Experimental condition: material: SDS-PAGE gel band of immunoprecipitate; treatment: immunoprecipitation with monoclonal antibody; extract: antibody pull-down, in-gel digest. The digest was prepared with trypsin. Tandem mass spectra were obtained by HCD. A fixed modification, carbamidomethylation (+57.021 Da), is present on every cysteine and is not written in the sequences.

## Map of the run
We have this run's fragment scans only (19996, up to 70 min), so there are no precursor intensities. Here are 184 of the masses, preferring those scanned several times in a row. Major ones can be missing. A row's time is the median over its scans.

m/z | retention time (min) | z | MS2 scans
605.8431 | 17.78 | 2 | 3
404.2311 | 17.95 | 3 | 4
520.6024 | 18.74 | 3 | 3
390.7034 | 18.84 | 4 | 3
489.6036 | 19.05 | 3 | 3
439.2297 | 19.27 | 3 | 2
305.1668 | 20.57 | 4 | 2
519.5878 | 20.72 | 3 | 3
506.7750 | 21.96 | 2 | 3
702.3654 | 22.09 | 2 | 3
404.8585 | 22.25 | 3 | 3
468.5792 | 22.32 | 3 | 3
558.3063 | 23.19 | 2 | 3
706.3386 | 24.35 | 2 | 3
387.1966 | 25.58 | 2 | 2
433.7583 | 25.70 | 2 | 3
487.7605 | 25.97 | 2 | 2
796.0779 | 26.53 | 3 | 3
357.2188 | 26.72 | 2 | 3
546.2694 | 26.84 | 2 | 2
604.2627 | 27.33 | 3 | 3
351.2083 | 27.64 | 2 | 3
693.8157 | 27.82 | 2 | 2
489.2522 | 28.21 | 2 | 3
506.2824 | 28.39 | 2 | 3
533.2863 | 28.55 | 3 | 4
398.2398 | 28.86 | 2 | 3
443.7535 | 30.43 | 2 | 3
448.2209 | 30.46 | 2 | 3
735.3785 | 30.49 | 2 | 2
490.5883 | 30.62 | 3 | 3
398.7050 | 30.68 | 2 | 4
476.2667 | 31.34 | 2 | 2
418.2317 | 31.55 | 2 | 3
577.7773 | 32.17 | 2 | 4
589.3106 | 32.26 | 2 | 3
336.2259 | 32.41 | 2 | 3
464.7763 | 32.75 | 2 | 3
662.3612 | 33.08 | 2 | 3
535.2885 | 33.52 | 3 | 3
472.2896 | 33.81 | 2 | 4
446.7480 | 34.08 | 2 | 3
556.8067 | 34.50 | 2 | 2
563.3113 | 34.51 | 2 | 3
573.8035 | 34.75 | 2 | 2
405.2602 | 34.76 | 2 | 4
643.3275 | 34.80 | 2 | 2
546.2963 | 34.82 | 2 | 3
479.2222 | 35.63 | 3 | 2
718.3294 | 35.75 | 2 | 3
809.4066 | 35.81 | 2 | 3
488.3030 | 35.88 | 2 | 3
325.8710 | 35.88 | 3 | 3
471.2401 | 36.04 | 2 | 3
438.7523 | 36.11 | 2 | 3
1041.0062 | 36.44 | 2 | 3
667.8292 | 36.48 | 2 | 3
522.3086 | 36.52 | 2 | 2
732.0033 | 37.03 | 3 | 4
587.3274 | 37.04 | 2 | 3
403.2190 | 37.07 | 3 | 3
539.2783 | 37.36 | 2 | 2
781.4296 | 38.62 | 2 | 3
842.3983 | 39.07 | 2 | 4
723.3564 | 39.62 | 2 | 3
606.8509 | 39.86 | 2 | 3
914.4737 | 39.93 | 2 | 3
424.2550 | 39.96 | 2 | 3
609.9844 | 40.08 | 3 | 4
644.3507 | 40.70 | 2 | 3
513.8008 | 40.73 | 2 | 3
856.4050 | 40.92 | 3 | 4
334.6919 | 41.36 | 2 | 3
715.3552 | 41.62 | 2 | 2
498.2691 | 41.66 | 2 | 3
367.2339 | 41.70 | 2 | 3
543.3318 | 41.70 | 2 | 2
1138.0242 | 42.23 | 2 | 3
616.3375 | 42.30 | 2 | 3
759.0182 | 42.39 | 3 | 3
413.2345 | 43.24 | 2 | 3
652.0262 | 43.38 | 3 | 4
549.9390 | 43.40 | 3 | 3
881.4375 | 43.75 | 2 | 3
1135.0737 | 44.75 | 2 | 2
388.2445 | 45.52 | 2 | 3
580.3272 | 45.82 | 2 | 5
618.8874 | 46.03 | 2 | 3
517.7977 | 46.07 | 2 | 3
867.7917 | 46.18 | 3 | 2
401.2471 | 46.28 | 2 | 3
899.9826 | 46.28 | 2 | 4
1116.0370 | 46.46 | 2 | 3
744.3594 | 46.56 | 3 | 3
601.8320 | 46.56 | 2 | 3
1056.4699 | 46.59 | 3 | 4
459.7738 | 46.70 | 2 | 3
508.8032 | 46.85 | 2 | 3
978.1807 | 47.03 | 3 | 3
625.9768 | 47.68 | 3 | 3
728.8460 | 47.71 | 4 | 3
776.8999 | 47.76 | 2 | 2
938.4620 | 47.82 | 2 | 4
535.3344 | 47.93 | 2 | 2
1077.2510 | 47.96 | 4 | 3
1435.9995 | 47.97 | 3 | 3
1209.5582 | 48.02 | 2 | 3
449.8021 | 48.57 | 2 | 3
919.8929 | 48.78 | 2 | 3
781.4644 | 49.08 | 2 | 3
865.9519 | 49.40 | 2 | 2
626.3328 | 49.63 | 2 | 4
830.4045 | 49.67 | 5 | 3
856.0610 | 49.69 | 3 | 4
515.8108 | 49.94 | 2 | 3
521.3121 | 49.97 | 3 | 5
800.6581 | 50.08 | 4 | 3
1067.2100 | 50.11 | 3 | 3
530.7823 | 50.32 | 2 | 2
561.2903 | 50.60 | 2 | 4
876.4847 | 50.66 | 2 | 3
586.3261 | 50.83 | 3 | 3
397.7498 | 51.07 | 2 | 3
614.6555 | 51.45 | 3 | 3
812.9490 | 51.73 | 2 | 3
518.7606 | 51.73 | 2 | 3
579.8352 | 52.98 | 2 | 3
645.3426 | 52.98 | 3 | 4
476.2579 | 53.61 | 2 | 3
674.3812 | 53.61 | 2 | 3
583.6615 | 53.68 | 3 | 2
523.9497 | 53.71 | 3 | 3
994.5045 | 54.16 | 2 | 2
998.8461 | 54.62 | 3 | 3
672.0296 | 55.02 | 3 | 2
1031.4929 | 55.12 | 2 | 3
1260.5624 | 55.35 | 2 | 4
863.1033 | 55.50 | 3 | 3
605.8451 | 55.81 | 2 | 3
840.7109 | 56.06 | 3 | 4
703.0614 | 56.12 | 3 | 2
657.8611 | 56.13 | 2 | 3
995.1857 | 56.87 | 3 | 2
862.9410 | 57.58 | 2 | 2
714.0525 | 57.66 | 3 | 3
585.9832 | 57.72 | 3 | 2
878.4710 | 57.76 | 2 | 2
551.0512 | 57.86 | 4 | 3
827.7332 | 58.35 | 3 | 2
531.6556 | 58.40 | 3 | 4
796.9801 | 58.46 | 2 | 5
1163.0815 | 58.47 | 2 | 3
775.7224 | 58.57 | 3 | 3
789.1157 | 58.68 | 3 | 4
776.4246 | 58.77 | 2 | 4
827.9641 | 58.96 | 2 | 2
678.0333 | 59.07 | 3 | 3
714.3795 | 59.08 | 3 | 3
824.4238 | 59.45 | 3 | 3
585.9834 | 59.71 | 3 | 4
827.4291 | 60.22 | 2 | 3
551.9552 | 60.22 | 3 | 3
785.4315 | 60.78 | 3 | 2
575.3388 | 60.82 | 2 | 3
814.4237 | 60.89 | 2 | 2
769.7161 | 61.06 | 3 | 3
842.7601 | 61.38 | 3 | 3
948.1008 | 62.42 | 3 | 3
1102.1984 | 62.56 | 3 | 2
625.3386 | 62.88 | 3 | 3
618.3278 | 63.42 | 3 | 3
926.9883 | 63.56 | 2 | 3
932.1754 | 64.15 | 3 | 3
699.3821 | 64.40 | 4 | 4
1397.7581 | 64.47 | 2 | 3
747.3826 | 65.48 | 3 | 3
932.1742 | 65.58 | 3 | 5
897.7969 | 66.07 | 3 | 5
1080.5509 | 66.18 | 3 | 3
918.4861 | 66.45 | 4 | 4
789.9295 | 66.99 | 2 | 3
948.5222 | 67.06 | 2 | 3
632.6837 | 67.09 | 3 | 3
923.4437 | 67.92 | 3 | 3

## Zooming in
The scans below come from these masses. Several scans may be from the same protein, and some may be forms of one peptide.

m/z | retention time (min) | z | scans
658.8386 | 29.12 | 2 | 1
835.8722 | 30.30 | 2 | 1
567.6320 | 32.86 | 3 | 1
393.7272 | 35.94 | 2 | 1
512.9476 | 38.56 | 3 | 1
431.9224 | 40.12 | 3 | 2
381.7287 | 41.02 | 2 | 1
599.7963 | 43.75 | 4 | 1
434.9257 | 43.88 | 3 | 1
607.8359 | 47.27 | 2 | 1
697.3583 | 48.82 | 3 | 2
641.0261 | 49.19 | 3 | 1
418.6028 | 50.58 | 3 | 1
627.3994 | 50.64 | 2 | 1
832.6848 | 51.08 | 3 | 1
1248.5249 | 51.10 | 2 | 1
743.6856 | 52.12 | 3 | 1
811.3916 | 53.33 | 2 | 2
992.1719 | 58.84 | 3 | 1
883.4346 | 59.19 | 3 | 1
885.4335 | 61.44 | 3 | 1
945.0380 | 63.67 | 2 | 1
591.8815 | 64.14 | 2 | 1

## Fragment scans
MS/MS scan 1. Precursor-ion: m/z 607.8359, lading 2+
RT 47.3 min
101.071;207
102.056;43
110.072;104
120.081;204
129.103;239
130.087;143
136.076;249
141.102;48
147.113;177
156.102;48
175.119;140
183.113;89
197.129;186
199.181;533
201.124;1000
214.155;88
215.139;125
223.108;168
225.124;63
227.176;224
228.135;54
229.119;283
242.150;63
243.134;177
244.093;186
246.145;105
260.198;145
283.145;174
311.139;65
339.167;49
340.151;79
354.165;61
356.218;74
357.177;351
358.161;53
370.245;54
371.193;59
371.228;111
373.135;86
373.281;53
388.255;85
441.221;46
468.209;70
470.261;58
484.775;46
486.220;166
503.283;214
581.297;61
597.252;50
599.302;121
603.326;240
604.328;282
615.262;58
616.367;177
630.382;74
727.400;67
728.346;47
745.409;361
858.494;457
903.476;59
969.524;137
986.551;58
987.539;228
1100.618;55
Plausible peptides:
1. DLQLEIDQLK	0.99
Protein: Caspase recruitment domain-containing protein 9 (CARD9, Q9H257, Homo sapiens) (or a close relative)
Fragment ions:
101.071: Q immonium
102.056: E immonium
129.103: y1-H2O
130.087: y1-NH3
147.113: y1
201.124: a2
214.155: int(LQ-CO)
215.139: int(LE-CO)
225.124: int(LE-H2O)
229.119: b2
242.150: int(LQ)
243.134: int(LE)
244.093: int(DQ)
260.198: y2
339.167: b3-H2O
340.151: b3-NH3
356.218: int(LEI)
357.177: b3
358.161: int(EID)
370.245: y3-H2O
371.193: int(QLE)
371.228: y3-NH3
388.255: y3
470.261: b4
484.775: y8-H2O²⁺
486.220: int(EIDQ)
503.283: y4
581.297: b5-H2O
599.302: b5
616.367: y5
727.400: y6-H2O
745.409: y6
858.494: y7
969.524: y8-NH3
986.551: y8

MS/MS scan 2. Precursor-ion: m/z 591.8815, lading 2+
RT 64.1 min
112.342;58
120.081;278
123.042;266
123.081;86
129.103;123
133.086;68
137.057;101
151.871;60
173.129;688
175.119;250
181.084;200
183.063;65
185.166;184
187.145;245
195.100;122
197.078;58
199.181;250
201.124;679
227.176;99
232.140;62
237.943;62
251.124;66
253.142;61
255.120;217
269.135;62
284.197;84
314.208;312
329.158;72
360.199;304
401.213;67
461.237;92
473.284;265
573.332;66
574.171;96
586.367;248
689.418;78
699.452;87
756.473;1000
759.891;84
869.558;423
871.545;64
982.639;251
Plausible peptides:
1. SILLGLLLGAGR	0.99
Protein: Protoporphyrinogen oxidase (PPOX, P50336, Homo sapiens)
Fragment ions:
173.129: a2
175.119: y1
199.181: int(IL-CO)
201.124: b2
227.176: int(IL)
232.140: y2
284.197: int(LLG)
314.208: b3
360.199: y4
473.284: y5
586.367: y6
699.452: y7
756.473: y8
869.558: y9
982.639: y10

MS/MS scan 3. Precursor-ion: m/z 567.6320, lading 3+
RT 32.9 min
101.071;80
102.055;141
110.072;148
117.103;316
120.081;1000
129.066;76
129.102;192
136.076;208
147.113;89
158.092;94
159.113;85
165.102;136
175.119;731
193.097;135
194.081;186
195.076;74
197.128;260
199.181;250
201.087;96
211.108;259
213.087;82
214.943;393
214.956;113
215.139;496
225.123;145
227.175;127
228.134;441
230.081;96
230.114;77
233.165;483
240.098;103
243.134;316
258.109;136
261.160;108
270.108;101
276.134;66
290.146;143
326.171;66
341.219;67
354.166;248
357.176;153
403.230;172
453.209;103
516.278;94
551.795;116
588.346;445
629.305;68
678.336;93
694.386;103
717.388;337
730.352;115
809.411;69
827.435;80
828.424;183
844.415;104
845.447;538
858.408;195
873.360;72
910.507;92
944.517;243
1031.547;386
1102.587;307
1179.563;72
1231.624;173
Plausible peptides:
1. VQELEASVQEGKLDR	0.99
Protein: Caspase recruitment domain-containing protein 9 (CARD9, Q9H257, Homo sapiens)
Fragment ions:
101.071: Q immonium
102.055: E immonium
158.092: y1-NH3
175.119: y1
211.108: b2-NH3
228.134: b2
290.146: y2
357.176: b3
403.230: y3
516.278: y9²⁺
551.795: y10²⁺
588.346: y5
717.388: y6
827.435: y7-H2O
828.424: y7-NH3
845.447: y7
944.517: y8
1031.547: y9
1102.587: y10
1231.624: y11

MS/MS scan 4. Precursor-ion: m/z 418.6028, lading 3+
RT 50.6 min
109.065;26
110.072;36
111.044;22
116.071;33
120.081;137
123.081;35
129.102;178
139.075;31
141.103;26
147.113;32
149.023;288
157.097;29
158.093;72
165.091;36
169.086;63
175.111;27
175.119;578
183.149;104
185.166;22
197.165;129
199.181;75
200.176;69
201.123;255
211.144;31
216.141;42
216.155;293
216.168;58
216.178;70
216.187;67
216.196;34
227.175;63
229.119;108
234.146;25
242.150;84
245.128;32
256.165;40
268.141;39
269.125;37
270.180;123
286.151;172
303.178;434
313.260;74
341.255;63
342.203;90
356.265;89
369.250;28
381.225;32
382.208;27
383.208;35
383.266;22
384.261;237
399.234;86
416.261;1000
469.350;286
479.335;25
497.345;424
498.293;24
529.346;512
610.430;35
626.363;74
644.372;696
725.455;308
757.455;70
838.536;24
Plausible peptides:
1. KVGVLLDILQR	0.99
Protein: Caspase recruitment domain-containing protein 9 (CARD9, Q9H257, Homo sapiens)
Fragment ions:
129.102: int(VG-CO)
157.097: int(VG)
158.093: y1-NH3
175.119: y1
199.181: int(LL-CO)
200.176: a2
201.123: int(LD-CO)
211.144: b2-NH3
227.175: int(LL)
229.119: int(LD)
242.150: int(LQ)
256.165: int(VGV)
270.180: int(GVL)
286.151: y2-NH3
303.178: y2
342.203: int(LLD)
356.265: a4
369.250: int(VGVL)
383.266: int(GVLL)
384.261: b4
399.234: y3-NH3
416.261: y3
469.350: a5
479.335: b5-H2O
497.345: b5
529.346: y4
610.430: b6
626.363: y5-H2O
644.372: y5
725.455: b7
757.455: y6
838.536: b8

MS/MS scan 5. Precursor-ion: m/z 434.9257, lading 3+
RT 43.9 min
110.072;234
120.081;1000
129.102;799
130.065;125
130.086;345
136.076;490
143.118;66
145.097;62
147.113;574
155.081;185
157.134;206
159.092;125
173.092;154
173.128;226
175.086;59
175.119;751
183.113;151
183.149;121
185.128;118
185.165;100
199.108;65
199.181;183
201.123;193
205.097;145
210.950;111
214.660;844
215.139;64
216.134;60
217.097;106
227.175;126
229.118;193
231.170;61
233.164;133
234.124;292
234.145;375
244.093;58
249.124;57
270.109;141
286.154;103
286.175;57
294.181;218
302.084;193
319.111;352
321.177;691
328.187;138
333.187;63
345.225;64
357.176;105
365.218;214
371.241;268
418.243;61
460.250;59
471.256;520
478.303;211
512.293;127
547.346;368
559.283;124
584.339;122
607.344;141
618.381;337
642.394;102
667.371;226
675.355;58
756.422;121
Plausible peptides:
1. KVQDLTALLSSK	0.99
Protein: Caspase recruitment domain-containing protein 9 (CARD9, Q9H257, Homo sapiens)
Fragment ions:
129.102: y1-H2O
130.086: y1-NH3
147.113: y1
216.134: y2-H2O
234.145: y2
286.175: int(LTA)
321.177: y3
357.176: int(QDL)
471.256: b4
547.346: y5
584.339: b5
618.381: y6
667.371: b6-H2O
756.422: b7

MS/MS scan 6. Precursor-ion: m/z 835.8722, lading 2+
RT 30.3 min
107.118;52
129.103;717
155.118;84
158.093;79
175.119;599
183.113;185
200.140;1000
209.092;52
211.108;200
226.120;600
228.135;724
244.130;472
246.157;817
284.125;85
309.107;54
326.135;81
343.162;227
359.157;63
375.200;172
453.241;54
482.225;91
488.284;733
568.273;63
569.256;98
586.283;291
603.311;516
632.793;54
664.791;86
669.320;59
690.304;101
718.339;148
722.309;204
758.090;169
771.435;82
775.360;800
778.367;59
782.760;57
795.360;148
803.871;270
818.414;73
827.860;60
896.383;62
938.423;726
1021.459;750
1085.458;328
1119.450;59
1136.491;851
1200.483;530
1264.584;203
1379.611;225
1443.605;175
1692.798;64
Plausible peptides:
1. NLDKDM(+15.99)YGDDLEAR	0.99
Protein: SNW domain-containing protein 1 (SNW1, Q13573, Homo sapiens)
Fragment ions:
158.093: y1-NH3
175.119: y1
200.140: a2
211.108: b2-NH3
228.135: b2
244.130: int(DK)
246.157: y2
326.135: b3-NH3
343.162: b3
359.157: int(DKD)
375.200: y3
488.284: y4
568.273: b5-H2O
569.256: b5-NH3
586.283: b5
603.311: y5
632.793: y11-CH4SO²⁺
664.791: y11²⁺
669.320: b6-CH4SO
718.339: y6
722.309: y12²⁺
775.360: y7
803.871: precursor-CH4SO²⁺
896.383: b7
938.423: y8
1021.459: y9-CH4SO
1085.458: y9
1136.491: y10-CH4SO
1200.483: y10
1264.584: y11-CH4SO
1379.611: y12-CH4SO
1443.605: y12

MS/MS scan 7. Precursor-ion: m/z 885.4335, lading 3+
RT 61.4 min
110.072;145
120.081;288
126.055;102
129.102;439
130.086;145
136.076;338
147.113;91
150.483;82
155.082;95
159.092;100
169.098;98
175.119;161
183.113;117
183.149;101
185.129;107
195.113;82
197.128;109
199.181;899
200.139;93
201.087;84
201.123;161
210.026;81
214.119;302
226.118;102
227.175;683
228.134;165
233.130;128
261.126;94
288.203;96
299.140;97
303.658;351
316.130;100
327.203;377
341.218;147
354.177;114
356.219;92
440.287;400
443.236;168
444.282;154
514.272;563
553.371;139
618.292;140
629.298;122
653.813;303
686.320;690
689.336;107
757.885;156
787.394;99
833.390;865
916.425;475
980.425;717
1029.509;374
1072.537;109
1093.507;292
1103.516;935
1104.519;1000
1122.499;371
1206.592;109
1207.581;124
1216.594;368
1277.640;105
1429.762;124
Plausible peptides:
1. LIESTSTM(+15.99)DGAIAAALLM(+15.99)FGDAGGGPR	0.99
Protein: SWI/SNF-related matrix-associated actin-dependent regulator of chromatin subfamily A containing DEAD/H box 1 (SMARCAD1, Q9H4L7, Homo sapiens)
Fragment ions:
120.081: F immonium
175.119: y1
199.181: a2
214.119: int(AAA)
227.175: b2
327.203: int(AIAA)
356.219: b3
443.236: y5
514.272: y6
629.298: y7
686.320: y8
757.885: y16-H2O²⁺
833.390: y9
916.425: y10-CH4SO
980.425: y10
1029.509: y11-CH4SO
1093.507: y11
1122.499: b11
1206.592: y12
1277.640: y13

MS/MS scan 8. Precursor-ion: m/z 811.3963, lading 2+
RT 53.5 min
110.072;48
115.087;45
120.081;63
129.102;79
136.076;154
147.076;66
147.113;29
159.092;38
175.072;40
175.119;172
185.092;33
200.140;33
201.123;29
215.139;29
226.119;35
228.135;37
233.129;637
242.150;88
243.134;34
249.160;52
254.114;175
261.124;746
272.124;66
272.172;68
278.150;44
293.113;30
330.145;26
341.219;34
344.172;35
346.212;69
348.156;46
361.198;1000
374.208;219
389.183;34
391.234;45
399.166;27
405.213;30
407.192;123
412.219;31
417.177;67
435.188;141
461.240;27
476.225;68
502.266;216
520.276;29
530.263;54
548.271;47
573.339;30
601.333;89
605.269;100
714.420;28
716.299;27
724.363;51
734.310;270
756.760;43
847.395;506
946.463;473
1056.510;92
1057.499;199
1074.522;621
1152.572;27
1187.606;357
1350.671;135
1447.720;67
Plausible peptides:
1. SSPYIQVLEEDWR	0.99
Protein: Caspase recruitment domain-containing protein 9 (CARD9, Q9H257, Homo sapiens)
Fragment ions:
136.076: Y immonium
147.076: a2
159.092: W immonium
175.072: b2
175.119: y1
185.092: int(SP)
200.140: int(QV-CO)
215.139: int(LE-CO)
228.135: int(QV)
233.129: int(PY-CO)
242.150: int(IQ)
243.134: int(LE)
254.114: b3-H2O
261.124: int(PY)
272.124: b3
330.145: int(SPY-H2O)
341.219: int(IQV)
344.172: y2-NH3
348.156: int(SPY)
361.198: y2
374.208: int(PYI)
405.213: int(YIQ)
407.192: a4
417.177: b4-H2O
435.188: b4
461.240: int(SPYI)
476.225: y3
502.266: int(PYIQ)
520.276: a5
530.263: b5-H2O
548.271: b5
601.333: int(PYIQV)
605.269: y4
714.420: int(PYIQVL)
716.299: y5-H2O
724.363: y11²⁺
734.310: y5
847.395: y6
946.463: y7
1056.510: y8-H2O
1057.499: y8-NH3
1074.522: y8
1187.606: y9
1350.671: y10
1447.720: y11

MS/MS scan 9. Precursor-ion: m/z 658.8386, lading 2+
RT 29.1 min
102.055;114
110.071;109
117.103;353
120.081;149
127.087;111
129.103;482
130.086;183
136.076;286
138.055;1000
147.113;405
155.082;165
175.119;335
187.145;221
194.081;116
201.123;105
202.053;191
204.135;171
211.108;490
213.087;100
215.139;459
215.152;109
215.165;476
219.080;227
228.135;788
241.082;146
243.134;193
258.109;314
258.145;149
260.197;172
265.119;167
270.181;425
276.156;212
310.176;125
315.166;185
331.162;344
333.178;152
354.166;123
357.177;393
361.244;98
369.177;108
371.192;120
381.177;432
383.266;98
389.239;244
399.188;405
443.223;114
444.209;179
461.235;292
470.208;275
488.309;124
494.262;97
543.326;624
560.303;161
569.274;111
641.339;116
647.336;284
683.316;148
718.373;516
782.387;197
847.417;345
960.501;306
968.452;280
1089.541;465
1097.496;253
Relative to scan 3, the neutral mass is about 384.21 Da lighter. Shared peaks include scan 3's b2 and b3. Moved by the same mass: scan 3's y5 to 204.135 (y2 here), y6 to 333.178 (y3 here), y7 to 461.235 (y4 here), y8 to 560.303 (y5 here), y9 to 647.336 (y6 here).
Plausible peptides:
1. VQELEASVQEGK	0.99
Protein: Caspase recruitment domain-containing protein 9 (CARD9, Q9H257, Homo sapiens)
Fragment ions:
102.055: E immonium
129.103: y1-H2O
130.086: y1-NH3
147.113: y1
204.135: y2
211.108: b2-NH3
228.135: b2
258.145: int(ASV)
315.166: y3-H2O
333.178: y3
357.177: b3
371.192: int(QEL)
443.223: y4-H2O
444.209: y4-NH3
461.235: y4
560.303: y5
647.336: y6
718.373: y7
847.417: y8
960.501: y9
1089.541: y10

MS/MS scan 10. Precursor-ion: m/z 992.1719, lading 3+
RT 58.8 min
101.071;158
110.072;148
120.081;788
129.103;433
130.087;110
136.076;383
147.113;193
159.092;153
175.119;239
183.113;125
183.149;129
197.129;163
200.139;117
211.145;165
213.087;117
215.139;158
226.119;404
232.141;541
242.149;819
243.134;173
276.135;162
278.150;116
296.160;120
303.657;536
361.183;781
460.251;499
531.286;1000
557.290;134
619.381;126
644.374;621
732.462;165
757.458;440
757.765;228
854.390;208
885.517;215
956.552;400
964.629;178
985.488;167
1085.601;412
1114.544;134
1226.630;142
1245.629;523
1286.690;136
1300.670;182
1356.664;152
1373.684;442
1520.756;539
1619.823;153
Plausible peptides:
1. ELGEKADELQLQVFQCEAQLLAVEGR isolated at M+1	0.99
Protein: Caspase recruitment domain-containing protein 9 (CARD9, Q9H257, Homo sapiens)
Fragment ions:
101.071: Q immonium
120.081: F immonium
175.119: y1
200.139: int(KA)
215.139: a2
232.141: y2
242.149: int(LQ)
243.134: b2
276.135: int(FQ)
361.183: y3
460.251: y4
531.286: y5
557.290: b5
644.374: y6
757.458: y7
854.390: b8-H2O
885.517: y8
956.552: y9
985.488: b9
1085.601: y10
1226.630: b11
1245.629: y11
1356.664: y12-NH3
1373.684: y12
1520.756: y13
1619.823: y14

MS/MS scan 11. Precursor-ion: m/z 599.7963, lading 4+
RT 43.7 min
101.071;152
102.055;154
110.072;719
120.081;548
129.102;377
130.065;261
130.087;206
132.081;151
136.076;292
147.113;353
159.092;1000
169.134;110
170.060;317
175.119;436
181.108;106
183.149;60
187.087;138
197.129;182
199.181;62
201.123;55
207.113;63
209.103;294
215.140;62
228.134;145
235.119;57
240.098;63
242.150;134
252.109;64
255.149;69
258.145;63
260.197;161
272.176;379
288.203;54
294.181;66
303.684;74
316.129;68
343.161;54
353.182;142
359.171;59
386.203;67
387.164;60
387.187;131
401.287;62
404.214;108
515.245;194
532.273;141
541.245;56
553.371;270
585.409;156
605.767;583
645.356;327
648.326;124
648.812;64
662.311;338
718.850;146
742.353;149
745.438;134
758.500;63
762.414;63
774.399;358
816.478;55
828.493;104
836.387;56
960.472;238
Plausible peptides:
1. HAM(+15.99)EQRPSQELLWELQQEK	0.99
Protein: Caspase recruitment domain-containing protein 9 (CARD9, Q9H257, Homo sapiens)
Fragment ions:
101.071: Q immonium
102.055: E immonium
110.072: H immonium
129.102: y1-H2O
130.087: y1-NH3
147.113: y1
159.092: W immonium
181.108: a2
209.103: b2
242.150: int(LQ)
258.145: y2-H2O
316.129: int(WE)
386.203: y3-H2O
387.187: y3-NH3
404.214: y3
515.245: y4-NH3
532.273: y4
541.245: b9²⁺
605.767: b10²⁺
645.356: y5
662.311: b11²⁺
718.850: b12²⁺
774.399: y6
960.472: y7

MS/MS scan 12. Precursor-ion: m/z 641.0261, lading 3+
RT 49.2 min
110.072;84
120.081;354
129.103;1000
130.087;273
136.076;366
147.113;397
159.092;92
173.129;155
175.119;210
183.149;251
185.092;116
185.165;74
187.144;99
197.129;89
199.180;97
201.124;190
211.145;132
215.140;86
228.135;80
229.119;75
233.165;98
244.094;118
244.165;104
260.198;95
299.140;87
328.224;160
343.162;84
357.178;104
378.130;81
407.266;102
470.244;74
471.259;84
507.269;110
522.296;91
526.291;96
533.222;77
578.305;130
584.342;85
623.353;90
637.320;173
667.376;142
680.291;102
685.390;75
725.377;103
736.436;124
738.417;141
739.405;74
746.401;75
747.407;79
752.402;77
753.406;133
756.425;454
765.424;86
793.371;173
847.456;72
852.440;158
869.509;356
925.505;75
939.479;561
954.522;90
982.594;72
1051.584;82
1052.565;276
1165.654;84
Relative to scan 5, the neutral mass is about 618.30 Da heavier. Recurring here: that scan's b4, b5, b7 and y1. Shifted by that mass: that scan's y2 to 852.440 (y7 here), y3 to 939.479 (y8 here), y5 to 1165.654 (y10 here).
Plausible peptides:
1. KVQDLTALLSSKDDFIK	0.99
Protein: Caspase recruitment domain-containing protein 9 (CARD9, Q9H257, Homo sapiens)
Fragment ions:
120.081: F immonium
129.103: y1-H2O
130.087: y1-NH3
147.113: y1
173.129: int(LS-CO)
187.144: int(LT-CO)
197.129: int(LT-H2O)
201.124: int(LS)
211.145: b2-NH3
215.140: int(LT)
228.135: int(VQ)
229.119: int(DL)
244.094: int(QD)
260.198: y2
343.162: int(VQD)
357.178: int(QDL)
378.130: int(DDF)
407.266: y3
470.244: y8²⁺
471.259: b4
522.296: y4
584.342: b5
637.320: y5
667.376: b6-H2O
685.390: b6
738.417: b7-H2O
739.405: b7-NH3
747.407: y6-H2O
756.425: b7
847.456: y15²⁺
852.440: y7
869.509: b8
939.479: y8
982.594: b9
1052.565: y9
1165.654: y10

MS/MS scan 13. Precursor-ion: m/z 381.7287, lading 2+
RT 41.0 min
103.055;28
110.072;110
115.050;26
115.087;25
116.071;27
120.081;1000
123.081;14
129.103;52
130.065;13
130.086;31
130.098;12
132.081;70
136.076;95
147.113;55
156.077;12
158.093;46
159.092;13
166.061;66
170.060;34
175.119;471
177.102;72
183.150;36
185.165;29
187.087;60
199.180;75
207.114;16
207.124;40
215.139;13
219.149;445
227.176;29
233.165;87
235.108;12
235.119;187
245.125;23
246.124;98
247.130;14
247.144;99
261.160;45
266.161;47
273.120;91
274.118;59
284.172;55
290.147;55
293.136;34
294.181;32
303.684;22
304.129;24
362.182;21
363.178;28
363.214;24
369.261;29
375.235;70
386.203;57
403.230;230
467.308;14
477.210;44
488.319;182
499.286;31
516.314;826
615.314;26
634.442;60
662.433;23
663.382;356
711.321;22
Plausible peptides:
1. VFAIANK	0.50
2. VFIAANK	0.05
3. something unlisted	0.45
Protein: Adrenoceptor beta 3b isoform X1 (adrb3b, A0AC58GKM5, Danio rerio), if the peptide is right
Fragment ions for the first candidate:
120.081: F immonium
129.103: y1-H2O
130.086: y1-NH3
147.113: y1
219.149: a2
247.144: b2
499.286: y5-NH3
516.314: y5
663.382: y6

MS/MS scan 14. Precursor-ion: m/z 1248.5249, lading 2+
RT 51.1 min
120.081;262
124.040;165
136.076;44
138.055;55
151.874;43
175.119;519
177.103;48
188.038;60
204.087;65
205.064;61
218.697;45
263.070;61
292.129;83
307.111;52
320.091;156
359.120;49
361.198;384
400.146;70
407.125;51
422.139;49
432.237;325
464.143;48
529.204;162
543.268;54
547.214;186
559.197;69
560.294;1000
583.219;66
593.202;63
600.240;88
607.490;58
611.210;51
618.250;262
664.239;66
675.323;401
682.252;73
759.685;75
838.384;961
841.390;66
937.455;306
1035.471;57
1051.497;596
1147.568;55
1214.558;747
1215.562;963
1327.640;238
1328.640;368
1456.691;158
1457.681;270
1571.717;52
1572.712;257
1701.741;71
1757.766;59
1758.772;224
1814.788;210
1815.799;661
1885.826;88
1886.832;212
Plausible peptides:
1. GM(+15.99)DSGFAGGEDEIYNVYDQAWR	0.99
Protein: SNW domain-containing protein 1 (SNW1, Q13573, Homo sapiens)
Fragment ions:
120.081: F immonium
136.076: Y immonium
175.119: y1
205.064: b2
263.070: int(M(+15.99)D)
292.129: int(SGF)
320.091: b3
359.120: int(GGED)
361.198: y2
400.146: b5-CH4SO
407.125: b4
432.237: y3
464.143: b5
543.268: y4-NH3
547.214: b6-CH4SO
560.294: y4
583.219: a6
593.202: b6-H2O
611.210: b6
618.250: b7-CH4SO
664.239: b7-H2O
675.323: y5
682.252: b7
838.384: y6
937.455: y7
1051.497: y8
1214.558: y9
1215.562: y9+i
1327.640: y10
1328.640: y10+i
1456.691: y11
1571.717: y12
1757.766: y14
1814.788: y15
1885.826: y16

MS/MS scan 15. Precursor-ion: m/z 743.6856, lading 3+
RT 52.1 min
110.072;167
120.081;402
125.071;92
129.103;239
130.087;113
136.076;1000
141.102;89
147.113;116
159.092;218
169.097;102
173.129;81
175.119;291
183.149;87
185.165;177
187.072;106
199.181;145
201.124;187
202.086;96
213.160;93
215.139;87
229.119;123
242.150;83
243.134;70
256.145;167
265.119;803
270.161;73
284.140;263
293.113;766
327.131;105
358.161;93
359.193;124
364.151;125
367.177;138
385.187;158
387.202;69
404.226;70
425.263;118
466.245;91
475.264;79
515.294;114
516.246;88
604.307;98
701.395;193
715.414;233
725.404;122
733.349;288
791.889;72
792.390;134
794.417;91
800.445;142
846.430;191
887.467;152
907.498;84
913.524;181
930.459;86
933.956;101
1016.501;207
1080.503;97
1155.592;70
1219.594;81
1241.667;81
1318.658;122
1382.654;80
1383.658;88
Plausible peptides:
1. YEAPWTVYAM(+15.99)NWSVRPDK	0.99
Protein: DDB1- and CUL4-associated factor 7 (DCAF7, P61962, Homo sapiens)
Fragment ions:
129.103: y1-H2O
130.087: y1-NH3
136.076: Y immonium
147.113: y1
159.092: W immonium
265.119: a2
293.113: b2
359.193: y3
364.151: b3
367.177: int(PWT-H2O)
385.187: int(PWT)
387.202: int(WTV)
515.294: y4
701.395: y6
791.889: y13²⁺
792.390: y13²⁺+i
887.467: y7
1155.592: y10-CH4SO
1219.594: y10
1318.658: y11-CH4SO
1382.654: y11
1383.658: y11+i

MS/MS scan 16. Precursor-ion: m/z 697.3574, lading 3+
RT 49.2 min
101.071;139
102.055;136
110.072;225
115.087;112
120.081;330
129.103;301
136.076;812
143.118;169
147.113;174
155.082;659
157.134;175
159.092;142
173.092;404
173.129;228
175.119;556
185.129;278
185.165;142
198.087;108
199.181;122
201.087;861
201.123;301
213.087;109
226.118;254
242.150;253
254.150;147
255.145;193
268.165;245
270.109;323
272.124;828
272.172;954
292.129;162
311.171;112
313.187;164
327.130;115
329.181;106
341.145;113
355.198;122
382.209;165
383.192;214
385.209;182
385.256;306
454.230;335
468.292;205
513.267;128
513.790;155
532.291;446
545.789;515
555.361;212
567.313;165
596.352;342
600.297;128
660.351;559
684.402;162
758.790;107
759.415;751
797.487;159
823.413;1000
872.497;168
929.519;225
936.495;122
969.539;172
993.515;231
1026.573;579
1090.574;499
Plausible peptides:
1. AEALQSIATDPGLYQM(+15.99)LPR	0.99
Protein: Transcription initiation factor TFIID subunit 6 (TAF6, P49848, Homo sapiens)
Fragment ions:
101.071: Q immonium
102.055: E immonium
136.076: Y immonium
155.082: int(PG)
157.134: int(AL-CO)
173.092: a2
173.129: int(SI-CO)
175.119: y1
185.129: int(AL)
201.087: b2
201.123: int(SI)
213.087: int(DP)
242.150: int(LQ)
255.145: y2-NH3
268.165: int(PGL)
270.109: int(DPG)
272.124: b3
272.172: y2
292.129: int(YQ)
311.171: int(LQS-H2O)
313.187: int(ALQ)
329.181: int(LQS)
383.192: int(DPGL)
385.209: b4
385.256: y3
468.292: y4-CH4SO
513.267: b5
513.790: y9-CH4SO²⁺
532.291: y4
545.789: y9²⁺
596.352: y5-CH4SO
600.297: b6
660.351: y5
759.415: y6-CH4SO
823.413: y6
872.497: y7-CH4SO
929.519: y8-CH4SO
936.495: y7
993.515: y8
1026.573: y9-CH4SO
1090.574: y9

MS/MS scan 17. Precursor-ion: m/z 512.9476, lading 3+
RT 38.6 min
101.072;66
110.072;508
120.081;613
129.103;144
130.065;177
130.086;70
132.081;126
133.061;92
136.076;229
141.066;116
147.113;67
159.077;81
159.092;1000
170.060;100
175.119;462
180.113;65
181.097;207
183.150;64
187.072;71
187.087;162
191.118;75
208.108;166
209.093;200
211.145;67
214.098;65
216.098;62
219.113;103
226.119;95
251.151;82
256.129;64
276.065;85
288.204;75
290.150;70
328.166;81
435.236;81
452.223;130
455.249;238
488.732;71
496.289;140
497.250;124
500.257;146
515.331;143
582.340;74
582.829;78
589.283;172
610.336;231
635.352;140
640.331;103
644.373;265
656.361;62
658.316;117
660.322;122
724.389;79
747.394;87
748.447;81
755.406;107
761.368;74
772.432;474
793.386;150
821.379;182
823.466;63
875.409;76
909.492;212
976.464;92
Plausible peptides:
1. QPFAALHQEQVLR	0.99
Protein: Caspase recruitment domain-containing protein 9 (CARD9, Q9H257, Homo sapiens)
Fragment ions:
101.072: a1
110.072: H immonium
120.081: F immonium
175.119: y1
191.118: int(FA-CO)
208.108: b2-H2O
209.093: b2-NH3
219.113: int(FA)
226.119: b2
251.151: int(LH)
288.204: y2
290.150: int(FAA)
455.249: y7²⁺
497.250: b5-H2O
515.331: y4
582.829: y10²⁺
610.336: b6-H2O
644.373: y5
656.361: y11²⁺
747.394: b7-H2O
755.406: y6-NH3
772.432: y6
909.492: y7

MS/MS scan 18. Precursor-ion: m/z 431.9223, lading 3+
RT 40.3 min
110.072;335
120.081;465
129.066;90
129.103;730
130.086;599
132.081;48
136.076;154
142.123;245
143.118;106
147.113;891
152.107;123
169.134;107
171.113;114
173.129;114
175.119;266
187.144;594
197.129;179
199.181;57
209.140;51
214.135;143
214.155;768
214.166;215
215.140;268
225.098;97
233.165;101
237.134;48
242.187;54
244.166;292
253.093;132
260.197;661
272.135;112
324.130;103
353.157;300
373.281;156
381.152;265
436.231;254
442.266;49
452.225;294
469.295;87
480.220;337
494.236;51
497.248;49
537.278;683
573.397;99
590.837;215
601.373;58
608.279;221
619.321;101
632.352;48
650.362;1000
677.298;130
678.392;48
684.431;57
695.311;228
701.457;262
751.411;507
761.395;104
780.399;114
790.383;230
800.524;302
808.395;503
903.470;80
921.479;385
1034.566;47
Plausible peptides:
1. IGADHVQSLLLK	0.99
Protein: Transcription initiation factor TFIID subunit 6 (TAF6, P49848, Homo sapiens)
Fragment ions:
110.072: H immonium
129.066: int(GA)
129.103: y1-H2O
130.086: y1-NH3
143.118: a2
147.113: y1
171.113: b2
187.144: y3²⁺
209.140: int(HV-CO)
214.155: a3
225.098: int(DH-CO)
237.134: int(HV)
242.187: y2-H2O
253.093: int(DH)
260.197: y2
324.130: int(ADH)
373.281: y3
381.152: int(GADH)
442.266: int(QSLL)
452.225: int(HVQS)
469.295: y8²⁺
480.220: int(DHVQ)
494.236: b5
573.397: y5
590.837: y11²⁺
684.431: y6-NH3
701.457: y6
780.399: a8
790.383: b8-H2O
800.524: y7
808.395: b8
903.470: b9-H2O
921.479: b9
1034.566: b10
Likely interfering peptide: LTLTFNR, charge 2, m/z 432.75; its peaks: y1 175.119, b2 215.140, y3 436.231, y4 537.278, y5 650.362, y6 751.411

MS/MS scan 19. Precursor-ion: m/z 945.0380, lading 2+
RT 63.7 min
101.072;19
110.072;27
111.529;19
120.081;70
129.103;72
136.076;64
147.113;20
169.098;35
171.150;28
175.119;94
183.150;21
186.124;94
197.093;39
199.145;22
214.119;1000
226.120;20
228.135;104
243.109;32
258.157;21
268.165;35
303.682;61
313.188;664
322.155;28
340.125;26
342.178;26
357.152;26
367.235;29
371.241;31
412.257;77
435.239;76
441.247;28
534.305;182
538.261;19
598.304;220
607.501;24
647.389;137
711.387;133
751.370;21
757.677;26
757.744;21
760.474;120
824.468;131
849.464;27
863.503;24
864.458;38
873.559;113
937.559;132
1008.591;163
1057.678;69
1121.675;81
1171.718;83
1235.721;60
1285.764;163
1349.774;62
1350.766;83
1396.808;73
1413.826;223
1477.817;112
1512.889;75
Plausible peptides:
1. VNVVQNNLALLIYLM(+15.99)R	0.99
Protein: Transcription initiation factor TFIID subunit 6 (TAF6, P49848, Homo sapiens)
Fragment ions:
101.072: Q immonium
136.076: Y immonium
171.150: int(VV-CO)
175.119: y1
186.124: a2
197.093: b2-NH3
199.145: int(VV)
214.119: b2
228.135: int(VQ)
243.109: int(QN)
258.157: y2-CH4SO
313.188: b3
322.155: y2
342.178: int(VQN)
357.152: int(QNN)
371.241: y3-CH4SO
412.257: b4
435.239: y3
441.247: int(NVVQ)
534.305: y4-CH4SO
598.304: y4
647.389: y5-CH4SO
711.387: y5
751.370: b7-NH3
760.474: y6-CH4SO
824.468: y6
864.458: b8-NH3
873.559: y7-CH4SO
937.559: y7
1008.591: y8
1057.678: y9-CH4SO
1121.675: y9
1171.718: y10-CH4SO
1235.721: y10
1285.764: y11-CH4SO
1349.774: y11
1350.766: y11+i
1413.826: y12-CH4SO
1477.817: y12
1512.889: y13-CH4SO

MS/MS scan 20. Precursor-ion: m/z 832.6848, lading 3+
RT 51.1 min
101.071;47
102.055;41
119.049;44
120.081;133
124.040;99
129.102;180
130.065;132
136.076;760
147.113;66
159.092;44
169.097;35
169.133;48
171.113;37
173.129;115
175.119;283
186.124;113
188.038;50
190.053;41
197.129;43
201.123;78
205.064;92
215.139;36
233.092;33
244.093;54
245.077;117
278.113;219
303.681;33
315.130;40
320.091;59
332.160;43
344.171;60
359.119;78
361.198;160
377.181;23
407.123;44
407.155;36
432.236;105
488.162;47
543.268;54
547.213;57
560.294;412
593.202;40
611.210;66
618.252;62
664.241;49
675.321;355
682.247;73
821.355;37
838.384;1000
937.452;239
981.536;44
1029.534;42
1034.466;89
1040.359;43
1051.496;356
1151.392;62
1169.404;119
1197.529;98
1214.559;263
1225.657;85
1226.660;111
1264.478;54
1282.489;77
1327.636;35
The same neutral mass as scan 14, in a different charge state and at about the same time. The peaks in common include scan 14's y3, y4, y5, y6, y7, y8, y9 and y10.
Plausible peptides:
1. GM(+15.99)DSGFAGGEDEIYNVYDQAWR	0.99
Protein: SNW domain-containing protein 1 (SNW1, Q13573, Homo sapiens)
Fragment ions:
101.071: Q immonium
102.055: E immonium
120.081: F immonium
136.076: Y immonium
159.092: W immonium
175.119: y1
205.064: b2
244.093: int(DQ)
245.077: int(ED)
278.113: int(YN)
315.130: int(DQA)
320.091: b3
344.171: y2-NH3
359.119: int(GGED)
361.198: y2
377.181: int(YNV)
407.123: b4
407.155: int(YDQ)
432.236: y3
543.268: y4-NH3
547.213: b6-CH4SO
560.294: y4
593.202: b6-H2O
611.210: b6
618.252: b7-CH4SO
664.241: b7-H2O
675.321: y5
682.247: b7
821.355: y6-NH3
838.384: y6
937.452: y7
1034.466: y8-NH3
1040.359: b11
1051.496: y8
1151.392: b12-H2O
1169.404: b12
1197.529: y9-NH3
1214.559: y9
1264.478: b13-H2O
1282.489: b13
1327.636: y10

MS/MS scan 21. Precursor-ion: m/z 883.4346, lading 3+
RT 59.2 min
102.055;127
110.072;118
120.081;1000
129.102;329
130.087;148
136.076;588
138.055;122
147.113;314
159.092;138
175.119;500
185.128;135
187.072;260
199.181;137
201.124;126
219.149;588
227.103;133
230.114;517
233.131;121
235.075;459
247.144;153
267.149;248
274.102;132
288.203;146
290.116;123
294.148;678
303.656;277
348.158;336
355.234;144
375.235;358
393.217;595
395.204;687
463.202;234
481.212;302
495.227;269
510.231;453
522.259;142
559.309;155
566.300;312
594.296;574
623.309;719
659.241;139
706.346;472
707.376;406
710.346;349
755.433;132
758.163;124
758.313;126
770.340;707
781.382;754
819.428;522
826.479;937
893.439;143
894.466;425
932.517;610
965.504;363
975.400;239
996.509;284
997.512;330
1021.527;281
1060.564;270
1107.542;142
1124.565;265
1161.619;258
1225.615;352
Plausible peptides:
1. VFSM(+15.99)IIDASGESGLTQLLM(+31.99)TEVMK	0.25
2. VFSM(+15.99)IIDASGESGLTQLLMTEVM(+31.99)K	0.15
3. something unlisted	0.60
Protein: Caspase recruitment domain-containing protein 9 (CARD9, Q9H257, Homo sapiens), if the peptide is right
Fragment ions for the first candidate:
102.055: E immonium
120.081: F immonium
129.102: y1-H2O
130.087: y1-NH3
147.113: y1
219.149: a2
247.144: b2
274.102: int(DAS)
348.158: int(SM(+15.99)I)
355.234: int(QLL)
463.202: b4-H2O
481.212: b4
495.227: int(FSM(+15.99)I)
566.300: a5
594.296: b5
707.376: b6
770.340: y6
893.439: b8
996.509: y8
997.512: y8+i
1107.542: y9-NH3
1124.565: y9
1225.615: y10

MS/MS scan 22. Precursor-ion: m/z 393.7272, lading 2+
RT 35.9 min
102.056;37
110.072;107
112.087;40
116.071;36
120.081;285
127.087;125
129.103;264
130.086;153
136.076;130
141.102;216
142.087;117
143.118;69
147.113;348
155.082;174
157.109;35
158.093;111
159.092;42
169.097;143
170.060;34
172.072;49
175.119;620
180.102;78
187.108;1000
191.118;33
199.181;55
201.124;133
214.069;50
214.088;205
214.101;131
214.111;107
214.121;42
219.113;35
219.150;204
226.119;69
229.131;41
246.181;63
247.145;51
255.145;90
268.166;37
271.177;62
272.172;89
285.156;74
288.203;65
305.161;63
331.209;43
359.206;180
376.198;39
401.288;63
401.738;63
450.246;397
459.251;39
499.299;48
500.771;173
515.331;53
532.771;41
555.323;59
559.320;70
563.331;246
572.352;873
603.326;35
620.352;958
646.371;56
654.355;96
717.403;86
Plausible peptides:
1. DVGNLLR	0.90
Fragment ions:
112.087: R-NH3 immonium
157.109: y1-H2O
158.093: y1-NH3
175.119: y1
187.108: a2
271.177: y2-NH3
285.156: int(GNL)
288.203: y2
401.288: y3
515.331: y4
555.323: y5-NH3
572.352: y5

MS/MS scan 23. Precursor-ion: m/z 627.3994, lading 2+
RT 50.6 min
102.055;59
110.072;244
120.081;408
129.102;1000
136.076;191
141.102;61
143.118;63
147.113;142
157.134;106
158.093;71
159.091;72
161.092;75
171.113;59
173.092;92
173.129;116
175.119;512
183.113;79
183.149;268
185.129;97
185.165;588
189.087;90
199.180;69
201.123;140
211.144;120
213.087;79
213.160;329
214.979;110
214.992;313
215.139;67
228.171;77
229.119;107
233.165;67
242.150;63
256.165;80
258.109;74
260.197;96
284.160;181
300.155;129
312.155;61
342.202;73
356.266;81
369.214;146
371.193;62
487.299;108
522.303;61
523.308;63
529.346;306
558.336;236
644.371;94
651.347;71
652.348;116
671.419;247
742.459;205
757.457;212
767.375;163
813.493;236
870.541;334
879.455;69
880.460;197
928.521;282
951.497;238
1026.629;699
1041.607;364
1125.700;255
Same neutral mass as scan 4, at another charge and at about the same time. Recurring here: scan 4's y1, y4, y5 and y6.
Plausible peptides:
1. KVGVLLDILQR	0.99
Protein: Caspase recruitment domain-containing protein 9 (CARD9, Q9H257, Homo sapiens)
Fragment ions:
158.093: y1-NH3
175.119: y1
211.144: b2-NH3
228.171: b2
256.165: int(VGV)
342.202: int(LLD)
529.346: y4
644.371: y5
757.457: y6
870.541: y7
1026.629: y9
1125.700: y10
Likely interfering peptide: LVLDAALALQAR, charge 2, m/z 627.38; its peaks: b2 213.160, y4 487.299, y5 558.336, y6 671.419, y7 742.459, y8 813.493, y9 928.521, y10 1041.607

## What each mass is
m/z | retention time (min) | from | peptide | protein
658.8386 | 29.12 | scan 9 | VQELEASVQEGK | CARD9
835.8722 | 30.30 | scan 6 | NLDKDM(+15.99)YGDDLEAR | SNW1
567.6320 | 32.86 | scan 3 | VQELEASVQEGKLDR | CARD9
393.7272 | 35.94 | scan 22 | DVGNLLR | -
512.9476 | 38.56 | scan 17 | QPFAALHQEQVLR | CARD9
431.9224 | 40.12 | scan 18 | IGADHVQSLLLK | TAF6
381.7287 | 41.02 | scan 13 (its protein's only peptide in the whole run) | VFAIANK (only a guess) | adrb3b, if the peptide is right (rests on one peptide)
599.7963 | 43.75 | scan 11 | HAM(+15.99)EQRPSQELLWELQQEK | CARD9
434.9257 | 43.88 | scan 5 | KVQDLTALLSSK | CARD9
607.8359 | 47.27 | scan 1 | DLQLEIDQLK | CARD9 (or a close relative)
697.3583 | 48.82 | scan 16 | AEALQSIATDPGLYQM(+15.99)LPR | TAF6
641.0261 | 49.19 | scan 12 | KVQDLTALLSSKDDFIK | CARD9
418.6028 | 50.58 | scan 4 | KVGVLLDILQR | CARD9
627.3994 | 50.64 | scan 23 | KVGVLLDILQR | CARD9
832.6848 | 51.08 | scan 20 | GM(+15.99)DSGFAGGEDEIYNVYDQAWR | SNW1
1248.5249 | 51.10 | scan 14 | GM(+15.99)DSGFAGGEDEIYNVYDQAWR | SNW1
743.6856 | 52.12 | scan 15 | YEAPWTVYAM(+15.99)NWSVRPDK | DCAF7
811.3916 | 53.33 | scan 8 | SSPYIQVLEEDWR | CARD9
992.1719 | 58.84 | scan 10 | ELGEKADELQLQVFQCEAQLLAVEGR isolated at M+1 | CARD9
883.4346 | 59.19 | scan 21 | VFSM(+15.99)IIDASGESGLTQLLM(+31.99)TEVMK (only a guess) | CARD9, if the peptide is right
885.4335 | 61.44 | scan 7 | LIESTSTM(+15.99)DGAIAAALLM(+15.99)FGDAGGGPR | SMARCAD1
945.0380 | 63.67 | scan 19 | VNVVQNNLALLIYLM(+15.99)R | TAF6
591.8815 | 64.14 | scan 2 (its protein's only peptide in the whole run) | SILLGLLLGAGR | PPOX (rests on one peptide)

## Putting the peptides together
- Scans 1, 3, 4, 5, 8, 9, 10, 11, 12, 17 and 23: 10 peptides of Caspase recruitment domain-containing protein 9 (CARD9, Q9H257, Homo sapiens). These scans cover residues 60-70, 129-145, 205-214, 236-254, 261-288, 387-412 and 463-475 of its 536 residues. 1 of the peptides could also come from a close relative. Scan 21 may belong here too.
- Scans 6, 14 and 20: 2 peptides of SNW domain-containing protein 1 (SNW1, Q13573, Homo sapiens). These scans cover residues 417-438 and 453-466 of its 536 residues.
- Scans 16, 18 and 19: 3 peptides of Transcription initiation factor TFIID subunit 6 (TAF6, P49848, Homo sapiens). These scans cover residues 240-258, 269-284 and 418-429 of its 677 residues.